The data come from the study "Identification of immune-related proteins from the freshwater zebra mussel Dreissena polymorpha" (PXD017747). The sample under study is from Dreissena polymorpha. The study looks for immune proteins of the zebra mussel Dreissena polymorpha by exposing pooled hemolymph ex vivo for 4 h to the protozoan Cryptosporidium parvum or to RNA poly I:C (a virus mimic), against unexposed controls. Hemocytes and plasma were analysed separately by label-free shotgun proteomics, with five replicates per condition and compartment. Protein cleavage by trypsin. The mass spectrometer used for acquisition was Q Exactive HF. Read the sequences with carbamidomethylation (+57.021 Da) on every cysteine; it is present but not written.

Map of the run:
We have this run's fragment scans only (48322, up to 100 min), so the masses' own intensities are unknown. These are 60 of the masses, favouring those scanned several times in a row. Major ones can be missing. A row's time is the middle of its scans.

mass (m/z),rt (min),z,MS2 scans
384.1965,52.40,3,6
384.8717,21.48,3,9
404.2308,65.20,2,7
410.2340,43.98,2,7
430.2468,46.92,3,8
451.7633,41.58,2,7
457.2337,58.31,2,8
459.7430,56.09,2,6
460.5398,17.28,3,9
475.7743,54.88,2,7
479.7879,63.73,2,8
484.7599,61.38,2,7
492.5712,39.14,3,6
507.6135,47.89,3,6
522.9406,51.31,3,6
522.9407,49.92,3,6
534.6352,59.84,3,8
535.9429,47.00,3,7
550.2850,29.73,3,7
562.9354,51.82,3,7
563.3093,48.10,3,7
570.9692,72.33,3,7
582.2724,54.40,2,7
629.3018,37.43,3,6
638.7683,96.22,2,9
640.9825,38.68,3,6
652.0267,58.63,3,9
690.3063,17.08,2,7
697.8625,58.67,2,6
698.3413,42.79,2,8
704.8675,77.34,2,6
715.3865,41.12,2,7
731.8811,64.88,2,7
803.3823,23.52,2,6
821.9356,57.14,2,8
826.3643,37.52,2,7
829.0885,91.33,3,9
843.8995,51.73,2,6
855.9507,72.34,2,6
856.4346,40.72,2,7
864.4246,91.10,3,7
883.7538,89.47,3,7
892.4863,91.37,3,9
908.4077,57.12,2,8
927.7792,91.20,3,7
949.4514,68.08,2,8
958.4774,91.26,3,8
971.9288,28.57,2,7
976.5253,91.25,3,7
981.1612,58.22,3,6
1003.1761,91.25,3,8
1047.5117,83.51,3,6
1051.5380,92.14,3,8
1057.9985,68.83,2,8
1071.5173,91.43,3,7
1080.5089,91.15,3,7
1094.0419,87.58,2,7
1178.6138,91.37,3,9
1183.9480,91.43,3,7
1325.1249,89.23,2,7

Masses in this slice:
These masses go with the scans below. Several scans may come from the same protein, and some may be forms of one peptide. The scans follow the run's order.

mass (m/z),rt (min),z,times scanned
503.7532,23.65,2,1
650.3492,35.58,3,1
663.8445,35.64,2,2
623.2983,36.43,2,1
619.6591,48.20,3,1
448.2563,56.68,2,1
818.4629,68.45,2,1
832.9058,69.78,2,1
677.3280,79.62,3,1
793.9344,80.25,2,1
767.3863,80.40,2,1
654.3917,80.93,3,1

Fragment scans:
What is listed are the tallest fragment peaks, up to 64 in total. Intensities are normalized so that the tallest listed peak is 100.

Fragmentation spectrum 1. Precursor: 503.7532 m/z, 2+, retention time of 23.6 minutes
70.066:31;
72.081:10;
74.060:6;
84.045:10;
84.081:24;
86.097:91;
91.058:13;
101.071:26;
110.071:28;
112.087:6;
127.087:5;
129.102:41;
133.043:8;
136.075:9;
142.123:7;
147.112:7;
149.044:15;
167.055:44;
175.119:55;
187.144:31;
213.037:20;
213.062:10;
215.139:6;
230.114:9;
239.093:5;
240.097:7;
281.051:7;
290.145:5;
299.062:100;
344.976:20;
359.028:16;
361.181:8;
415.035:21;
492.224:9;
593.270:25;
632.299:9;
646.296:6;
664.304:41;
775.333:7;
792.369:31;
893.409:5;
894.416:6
Ions assigned: {"y1 +R": 175.119, "y2 +D": 290.145, "y3 +A": 361.181, "y4 +M": 492.224, "y5 +T": 593.270, "y6 +A": 664.304, "y7 +Q": 792.369, "y8 +T": 893.409, "b2 +IT": 215.139, "y6-H2O": 646.296, "y7-NH3": 775.333, "a2": 187.144, "T immonium": 74.060, "Q-NH3 immonium": 84.045, "L/I immonium": 86.097, "Q immonium": 101.071, "R-NH3 immonium": 112.087, "y8 M+1": 894.416}
What it could be:
1. ITQATMADR (0.99)
Source protein: Basement membrane-specific heparan sulfate proteoglycan core protein (DPMN_129146, A0A9D4H579)

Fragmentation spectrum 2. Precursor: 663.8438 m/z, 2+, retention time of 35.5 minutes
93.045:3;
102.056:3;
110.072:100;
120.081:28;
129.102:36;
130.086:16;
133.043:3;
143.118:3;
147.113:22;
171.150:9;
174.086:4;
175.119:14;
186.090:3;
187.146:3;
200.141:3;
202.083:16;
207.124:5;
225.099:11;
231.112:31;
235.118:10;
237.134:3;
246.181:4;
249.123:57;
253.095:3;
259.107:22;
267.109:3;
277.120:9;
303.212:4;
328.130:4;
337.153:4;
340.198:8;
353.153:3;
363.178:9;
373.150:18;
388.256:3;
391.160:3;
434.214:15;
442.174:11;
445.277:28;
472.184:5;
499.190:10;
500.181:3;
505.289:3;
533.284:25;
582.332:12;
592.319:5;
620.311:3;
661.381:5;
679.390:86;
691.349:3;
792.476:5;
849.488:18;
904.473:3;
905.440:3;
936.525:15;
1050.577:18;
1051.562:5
Ions assigned: {"y1 +K": 147.113, "y2 +V": 246.181, "y4 +AA": 388.256, "y5 +G": 445.277, "y6 +H": 582.332, "y7 +P": 679.390, "y7²⁺": 340.198, "y8 +L": 792.476, "y9 +G": 849.488, "y10 +S": 936.525, "y11 +N": 1050.577, "b2 +EF": 277.120, "b3 +N": 391.160, "y1-H2O": 129.102, "y1-NH3": 130.086, "b2-H2O": 259.107, "b3-H2O": 373.150, "a1": 102.056, "a2": 249.123, "internal NS-CO": 174.086, "internal NS": 202.083, "internal PH-CO": 207.124, "internal PH": 235.118, "internal PHGA": 363.178, "internal PHGAA": 434.214, "internal PHGAAV": 533.284, "H immonium": 110.072, "F immonium": 120.081}
What it could be:
1. EFNSGLPHGAAVK (0.75)

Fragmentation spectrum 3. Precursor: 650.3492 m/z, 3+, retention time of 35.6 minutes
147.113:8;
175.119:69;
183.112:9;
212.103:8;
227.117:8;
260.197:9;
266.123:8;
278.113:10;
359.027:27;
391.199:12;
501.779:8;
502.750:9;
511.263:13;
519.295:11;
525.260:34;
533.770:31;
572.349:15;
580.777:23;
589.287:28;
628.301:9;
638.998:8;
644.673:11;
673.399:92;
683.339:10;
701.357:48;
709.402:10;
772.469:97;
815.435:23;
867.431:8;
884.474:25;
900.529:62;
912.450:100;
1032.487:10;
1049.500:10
Ions assigned: {"y1 +R": 175.119, "y5": 572.349, "y6 +T": 673.399, "y7 +V": 772.469, "y8 +Q": 900.529, "y9²⁺ +H": 519.295, "b6": 701.357, "b8 +PN": 912.450, "b9 +H": 1049.500, "b9²⁺": 525.260, "b10²⁺ +Q": 589.287, "b2-NH3": 227.117, "b6-H2O": 683.339, "b7-NH3²⁺": 391.199, "b9-NH3": 1032.487, "b10-NH3²⁺": 580.777, "p-NH3³⁺": 644.673, "internal PN": 212.103, "internal HQ": 266.123}
What it could be:
1. SREQLSPNHQVTGNILR (0.90)
Source protein: Basement membrane-specific heparan sulfate proteoglycan core protein (DPMN_129146, A0A9D4H579)

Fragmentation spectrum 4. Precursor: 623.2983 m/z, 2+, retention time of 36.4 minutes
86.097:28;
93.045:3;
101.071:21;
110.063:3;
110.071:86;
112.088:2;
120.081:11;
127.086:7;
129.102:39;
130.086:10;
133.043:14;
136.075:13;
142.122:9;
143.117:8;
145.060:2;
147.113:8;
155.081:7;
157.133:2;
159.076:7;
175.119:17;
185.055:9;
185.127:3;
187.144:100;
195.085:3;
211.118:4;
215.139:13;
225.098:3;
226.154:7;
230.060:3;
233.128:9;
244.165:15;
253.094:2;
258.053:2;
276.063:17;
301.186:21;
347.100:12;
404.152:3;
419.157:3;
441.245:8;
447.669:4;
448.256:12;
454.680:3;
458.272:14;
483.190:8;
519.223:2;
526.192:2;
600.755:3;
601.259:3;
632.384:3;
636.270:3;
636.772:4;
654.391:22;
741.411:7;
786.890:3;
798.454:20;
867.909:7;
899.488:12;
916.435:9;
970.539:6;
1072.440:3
Ions assigned: {"y1 +R": 175.119, "y4 +PSV": 458.272, "y6 +PV": 654.391, "y7 +S": 741.411, "y8 +G": 798.454, "y9 +T": 899.488, "y10 +A": 970.539, "b2 +CD": 276.063, "b3 +A": 347.100, "y4-NH3": 441.245, "b2-H2O": 258.053, "a1": 133.043, "R-NH3 immonium": 112.088}
What it could be:
1. CDATGSPVPSVR (0.99)
Source protein: Basement membrane-specific heparan sulfate proteoglycan core protein (DPMN_129146, A0A9D4H579)

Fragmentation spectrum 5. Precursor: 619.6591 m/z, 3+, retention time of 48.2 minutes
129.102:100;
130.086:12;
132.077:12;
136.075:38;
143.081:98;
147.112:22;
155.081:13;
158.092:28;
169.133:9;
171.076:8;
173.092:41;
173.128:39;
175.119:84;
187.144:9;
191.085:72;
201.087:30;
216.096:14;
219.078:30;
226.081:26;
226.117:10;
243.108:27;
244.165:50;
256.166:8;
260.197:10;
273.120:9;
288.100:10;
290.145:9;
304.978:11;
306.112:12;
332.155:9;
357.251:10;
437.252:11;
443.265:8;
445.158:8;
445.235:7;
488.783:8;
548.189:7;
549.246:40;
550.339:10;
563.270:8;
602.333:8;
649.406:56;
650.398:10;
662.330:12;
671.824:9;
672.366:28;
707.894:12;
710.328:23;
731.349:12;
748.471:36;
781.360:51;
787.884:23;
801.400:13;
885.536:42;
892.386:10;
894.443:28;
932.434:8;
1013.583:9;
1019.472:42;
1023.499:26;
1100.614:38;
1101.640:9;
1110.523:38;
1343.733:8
Ions assigned: {"y1 +R": 175.119, "y3 +YV": 437.252, "y4 +L": 550.339, "y5 +V": 649.406, "y6 +V": 748.471, "y7 +H": 885.536, "y7²⁺": 443.265, "y8 +Q": 1013.583, "y9 +S": 1100.614, "y12 +GSV": 1343.733, "y12²⁺": 672.366, "y13²⁺ +A": 707.894, "b2 +AE": 201.087, "y1-NH3": 158.092, "a2": 173.092, "internal AGS": 216.096, "Y immonium": 136.075}
What it could be:
1. AENQAGSVSQHVVLYVR (0.99)
Source protein: Basement membrane-specific heparan sulfate proteoglycan core protein (DPMN_129146, A0A9D4H579)

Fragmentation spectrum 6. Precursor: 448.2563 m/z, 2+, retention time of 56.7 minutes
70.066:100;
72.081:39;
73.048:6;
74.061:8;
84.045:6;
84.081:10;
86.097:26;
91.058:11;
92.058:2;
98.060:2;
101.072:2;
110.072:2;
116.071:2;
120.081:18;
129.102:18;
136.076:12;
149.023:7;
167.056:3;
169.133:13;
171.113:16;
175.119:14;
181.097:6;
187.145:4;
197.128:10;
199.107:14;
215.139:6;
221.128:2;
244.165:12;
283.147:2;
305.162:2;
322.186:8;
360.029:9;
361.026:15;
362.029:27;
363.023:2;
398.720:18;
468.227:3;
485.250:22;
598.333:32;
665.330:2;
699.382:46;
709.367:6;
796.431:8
Ions assigned: {"y1 +R": 175.119, "y2 +F": 322.186, "y3 +Y": 485.250, "y4 +I": 598.333, "y5 +T": 699.382, "y6 +P": 796.431, "y6²⁺": 398.720, "b2 +VP": 197.128, "y2-NH3": 305.162, "y3-NH3": 468.227, "a2": 169.133, "internal PT-CO": 171.113, "internal PT-H2O": 181.097, "internal TI-CO": 187.145, "internal PT": 199.107, "internal TI": 215.139, "P immonium": 70.066, "V immonium": 72.081, "T immonium": 74.061, "L/I immonium": 86.097, "F immonium": 120.081, "Y immonium": 136.076}
What it could be:
1. VPTIYFR (0.75)
2. VPTLYFR (0.25)
I/L variants: identical fragment masses.
Source protein: C1q domain-containing protein (DPMN_133667, A0A9D4FXG6)

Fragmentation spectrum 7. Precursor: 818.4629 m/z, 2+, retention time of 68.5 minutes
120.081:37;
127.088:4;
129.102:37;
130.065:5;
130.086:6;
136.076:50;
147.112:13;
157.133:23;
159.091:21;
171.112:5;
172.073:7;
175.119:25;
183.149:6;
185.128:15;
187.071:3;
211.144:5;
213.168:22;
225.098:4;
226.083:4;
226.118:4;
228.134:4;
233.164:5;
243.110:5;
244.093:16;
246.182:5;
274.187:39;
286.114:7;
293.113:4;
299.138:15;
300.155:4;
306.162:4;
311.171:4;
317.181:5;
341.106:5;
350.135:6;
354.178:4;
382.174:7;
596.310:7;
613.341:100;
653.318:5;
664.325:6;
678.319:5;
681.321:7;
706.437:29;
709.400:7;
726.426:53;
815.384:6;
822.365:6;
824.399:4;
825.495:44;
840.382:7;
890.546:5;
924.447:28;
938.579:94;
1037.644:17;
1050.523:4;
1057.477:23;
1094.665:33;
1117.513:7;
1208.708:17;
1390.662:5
Ions assigned: {"y1 +R": 175.119, "y5": 613.341, "y6 +I": 726.426, "y7 +V": 825.495, "y8 +L": 938.579, "y9 +V": 1037.644, "y10 +G": 1094.665, "y11 +N": 1208.708, "b2 +AI": 185.128, "b3 +D": 300.155, "y5-NH3": 596.310, "y6-NH3": 709.400, "b7-NH3": 681.321, "a2": 157.133, "internal NG": 172.073, "internal IP-CO": 183.149, "internal IP": 211.144, "internal VQ": 228.134, "internal QN": 243.110, "internal DQ": 244.093, "internal PNV": 311.171}
What it could be:
1. AIDQNGVLVIPNVQR (0.99)
Source protein: Basement membrane-specific heparan sulfate proteoglycan core protein (DPMN_129146, A0A9D4H579)

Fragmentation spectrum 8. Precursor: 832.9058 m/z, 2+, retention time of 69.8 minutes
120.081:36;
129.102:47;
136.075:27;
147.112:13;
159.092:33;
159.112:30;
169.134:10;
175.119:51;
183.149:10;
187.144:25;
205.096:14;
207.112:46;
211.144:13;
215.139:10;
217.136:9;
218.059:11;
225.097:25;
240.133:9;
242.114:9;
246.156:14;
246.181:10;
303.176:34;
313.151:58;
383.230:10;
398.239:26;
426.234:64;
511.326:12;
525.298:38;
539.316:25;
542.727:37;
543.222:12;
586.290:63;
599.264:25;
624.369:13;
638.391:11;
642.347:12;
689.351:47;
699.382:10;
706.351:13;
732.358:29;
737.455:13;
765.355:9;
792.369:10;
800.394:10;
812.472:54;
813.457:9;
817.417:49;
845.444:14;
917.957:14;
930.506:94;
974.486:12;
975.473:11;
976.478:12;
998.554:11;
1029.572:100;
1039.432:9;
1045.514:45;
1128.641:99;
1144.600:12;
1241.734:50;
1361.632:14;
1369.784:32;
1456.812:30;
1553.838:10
Ions assigned: {"y1 +R": 175.119, "y2 +Q": 303.176, "y6": 732.358, "y7 +L": 845.444, "y8 +E": 974.486, "y9 +A": 1045.514, "y10 +V": 1144.600, "y12 +GC": 1361.632, "b2 +GF": 205.096, "F immonium": 120.081}
What it could be:
1. GFVGCVAELSINDQR (0.99)
Source protein: Basement membrane-specific heparan sulfate proteoglycan core protein (DPMN_129146, A0A9D4H579)

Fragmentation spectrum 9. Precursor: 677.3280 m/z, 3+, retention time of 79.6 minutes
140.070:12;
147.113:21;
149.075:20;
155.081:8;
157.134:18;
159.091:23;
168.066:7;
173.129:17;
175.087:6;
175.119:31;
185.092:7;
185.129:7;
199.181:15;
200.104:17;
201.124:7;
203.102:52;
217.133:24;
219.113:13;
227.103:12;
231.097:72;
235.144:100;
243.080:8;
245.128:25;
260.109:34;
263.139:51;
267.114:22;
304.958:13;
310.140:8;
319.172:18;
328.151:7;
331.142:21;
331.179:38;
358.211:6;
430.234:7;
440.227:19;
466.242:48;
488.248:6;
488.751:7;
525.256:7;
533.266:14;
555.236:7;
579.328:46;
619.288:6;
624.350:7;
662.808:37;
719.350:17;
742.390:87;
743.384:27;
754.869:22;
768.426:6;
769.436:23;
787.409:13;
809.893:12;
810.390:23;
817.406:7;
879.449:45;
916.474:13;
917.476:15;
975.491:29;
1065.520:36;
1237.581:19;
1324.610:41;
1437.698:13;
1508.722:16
Ions assigned: none made
What it could be: not identified

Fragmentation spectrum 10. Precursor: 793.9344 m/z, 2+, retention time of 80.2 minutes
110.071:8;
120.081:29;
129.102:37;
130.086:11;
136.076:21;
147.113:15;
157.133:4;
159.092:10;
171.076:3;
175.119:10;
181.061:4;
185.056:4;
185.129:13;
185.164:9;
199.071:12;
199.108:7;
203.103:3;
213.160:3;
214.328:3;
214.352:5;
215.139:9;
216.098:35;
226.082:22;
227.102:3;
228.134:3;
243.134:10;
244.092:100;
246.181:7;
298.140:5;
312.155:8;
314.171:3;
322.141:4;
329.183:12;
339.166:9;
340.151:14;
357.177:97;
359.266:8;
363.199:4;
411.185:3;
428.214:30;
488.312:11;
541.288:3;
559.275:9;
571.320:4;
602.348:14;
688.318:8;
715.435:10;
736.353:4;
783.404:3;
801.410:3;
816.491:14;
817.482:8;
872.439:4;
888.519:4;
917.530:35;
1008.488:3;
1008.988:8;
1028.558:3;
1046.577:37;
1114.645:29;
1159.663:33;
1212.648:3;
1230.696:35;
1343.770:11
Ions assigned: {"y1 +K": 147.113, "y2 +V": 246.181, "y3 +I": 359.266, "y4 +E": 488.312, "y5 +N": 602.348, "y6 +L": 715.435, "y7 +T": 816.491, "y8 +T": 917.530, "y9 +E": 1046.577, "y10 +L": 1159.663, "y11 +A": 1230.696, "y12 +L": 1343.770, "b2 +NE": 244.092, "b3 +L": 357.177, "b4 +A": 428.214, "b8": 872.439, "y1-H2O": 129.102, "y1-NH3": 130.086, "y9-H2O": 1028.558, "y10-H2O²⁺": 571.320, "b2-H2O": 226.082, "b3-H2O": 339.166, "b3-NH3": 340.151, "b4-NH3": 411.185, "a2": 216.098, "a3": 329.183, "internal LA-CO": 157.133, "internal LA": 185.129, "internal IV-CO": 185.164, "internal TT": 203.103, "internal IV": 213.160, "internal TL": 215.139, "internal LN": 228.134, "internal EL": 243.134, "internal ELA": 314.171}
What it could be:
1. NELALETTLNEIVK (0.99)
Source protein: C1q domain-containing protein (DPMN_133667, A0A9D4FXG6)

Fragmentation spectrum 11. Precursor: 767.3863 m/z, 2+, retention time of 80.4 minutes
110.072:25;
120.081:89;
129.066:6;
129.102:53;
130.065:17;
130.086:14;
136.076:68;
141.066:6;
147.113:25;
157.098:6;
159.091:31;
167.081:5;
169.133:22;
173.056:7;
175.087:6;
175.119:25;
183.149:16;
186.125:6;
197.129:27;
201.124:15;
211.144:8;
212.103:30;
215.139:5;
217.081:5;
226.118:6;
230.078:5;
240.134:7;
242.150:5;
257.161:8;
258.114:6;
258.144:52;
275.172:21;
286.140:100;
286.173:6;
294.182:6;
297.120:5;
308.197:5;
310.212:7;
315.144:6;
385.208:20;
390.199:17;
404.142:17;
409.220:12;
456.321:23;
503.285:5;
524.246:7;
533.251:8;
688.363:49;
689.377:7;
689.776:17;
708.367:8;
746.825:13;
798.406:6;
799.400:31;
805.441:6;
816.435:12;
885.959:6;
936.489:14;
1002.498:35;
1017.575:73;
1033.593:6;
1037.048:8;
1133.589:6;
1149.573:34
Ions assigned: {"y1 +K": 147.113, "y2 +Q": 275.172, "y3 +D": 390.199, "y4 +L": 503.285, "y7 +GGA": 688.363, "y9 +WQ": 1002.498, "y10 +F": 1149.573, "b2 +DG": 173.056, "b3 +L": 286.140, "b4 +V": 385.208, "y1-H2O": 129.102, "y1-NH3": 130.086, "y2-H2O": 257.161, "y8-H2O": 798.406, "y8-NH3": 799.400, "a3": 258.144, "internal GA": 129.066, "internal GAL": 242.150, "internal WQ": 315.144, "F immonium": 120.081, "W immonium": 159.091}
What it could be:
1. DGLVFWQGGALDQK (0.99)
Source protein: Basement membrane-specific heparan sulfate proteoglycan core protein (DPMN_129146, A0A9D4H579)

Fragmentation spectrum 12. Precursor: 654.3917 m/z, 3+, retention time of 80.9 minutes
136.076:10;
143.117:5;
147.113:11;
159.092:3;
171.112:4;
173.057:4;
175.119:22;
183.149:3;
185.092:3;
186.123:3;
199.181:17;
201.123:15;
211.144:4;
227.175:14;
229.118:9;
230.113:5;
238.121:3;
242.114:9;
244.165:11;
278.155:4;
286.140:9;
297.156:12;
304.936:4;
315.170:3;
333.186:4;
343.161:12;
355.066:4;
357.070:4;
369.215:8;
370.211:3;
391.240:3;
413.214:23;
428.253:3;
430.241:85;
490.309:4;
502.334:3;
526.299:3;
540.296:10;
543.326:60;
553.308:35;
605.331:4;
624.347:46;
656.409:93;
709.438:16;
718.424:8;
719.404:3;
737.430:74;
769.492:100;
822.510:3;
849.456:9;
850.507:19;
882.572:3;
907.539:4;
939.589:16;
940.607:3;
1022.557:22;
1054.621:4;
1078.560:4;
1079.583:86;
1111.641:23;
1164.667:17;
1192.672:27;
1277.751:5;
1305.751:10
Ions assigned: {"y1 +R": 175.119, "y3 +SA": 333.186, "y4 +P": 430.241, "y5 +I": 543.326, "y6 +I": 656.409, "y7 +L": 769.492, "y8 +I": 882.572, "y9 +G": 939.589, "y10 +D": 1054.621, "y11 +G": 1111.641, "b5": 553.308, "b6 +A": 624.347, "b7 +I": 737.430, "b7²⁺": 369.215, "b8 +L": 850.507, "b9 +G": 907.539, "b10 +D": 1022.557, "b11 +G": 1079.583, "b11²⁺": 540.296, "b12 +I": 1192.672, "b13 +L": 1305.751, "y4-NH3": 413.214, "y5-NH3": 526.299, "a7": 709.438, "a12": 1164.667, "a13": 1277.751, "internal LG-CO": 143.117, "internal LG": 171.112, "internal GD": 173.057, "internal LP-CO": 183.149, "internal PS": 185.092, "internal IL-CO": 199.181, "internal LP": 211.144, "internal IL": 227.175, "internal LGD": 286.140, "internal LGDG": 343.161}
What it could be:
1. RLPADAILGDGILIIPSAR (0.99)
Source protein: Basement membrane-specific heparan sulfate proteoglycan core protein (DPMN_129146, A0A9D4H579)

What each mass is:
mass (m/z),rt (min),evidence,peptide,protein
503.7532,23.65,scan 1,ITQATMADR,Basement membrane-specific heparan sulfate proteoglycan core protein (A0A9D4H579)
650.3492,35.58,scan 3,SREQLSPNHQVTGNILR,Basement membrane-specific heparan sulfate proteoglycan core protein (A0A9D4H579)
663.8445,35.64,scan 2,EFNSGLPHGAAVK (uncertain),-
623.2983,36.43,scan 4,CDATGSPVPSVR,Basement membrane-specific heparan sulfate proteoglycan core protein (A0A9D4H579)
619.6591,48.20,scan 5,AENQAGSVSQHVVLYVR,Basement membrane-specific heparan sulfate proteoglycan core protein (A0A9D4H579)
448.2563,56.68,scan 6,VPTIYFR (I or L uncertain),C1q domain-containing protein (A0A9D4FXG6)
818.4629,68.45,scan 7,AIDQNGVLVIPNVQR,Basement membrane-specific heparan sulfate proteoglycan core protein (A0A9D4H579)
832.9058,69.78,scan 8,GFVGCVAELSINDQR,Basement membrane-specific heparan sulfate proteoglycan core protein (A0A9D4H579)
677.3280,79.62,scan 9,not assigned,-
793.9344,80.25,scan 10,NELALETTLNEIVK,C1q domain-containing protein (A0A9D4FXG6)
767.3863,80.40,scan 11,DGLVFWQGGALDQK,Basement membrane-specific heparan sulfate proteoglycan core protein (A0A9D4H579)
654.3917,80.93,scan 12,RLPADAILGDGILIIPSAR,Basement membrane-specific heparan sulfate proteoglycan core protein (A0A9D4H579)

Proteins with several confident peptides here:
- Scans 1, 3, 4, 5, 7, 8, 11 and 12: 8 peptides of Basement membrane-specific heparan sulfate proteoglycan core protein (DPMN_129146, A0A9D4H579). These scans cover residues 17-31, 286-311, 727-738, 835-853, 864-880, 1376-1390 and 1529-1542 of its 1672 residues.
- Scans 6 and 10: 2 peptides of C1q domain-containing protein (DPMN_133667, A0A9D4FXG6). These scans cover residues 43-56 and 179-185 of its 309 residues.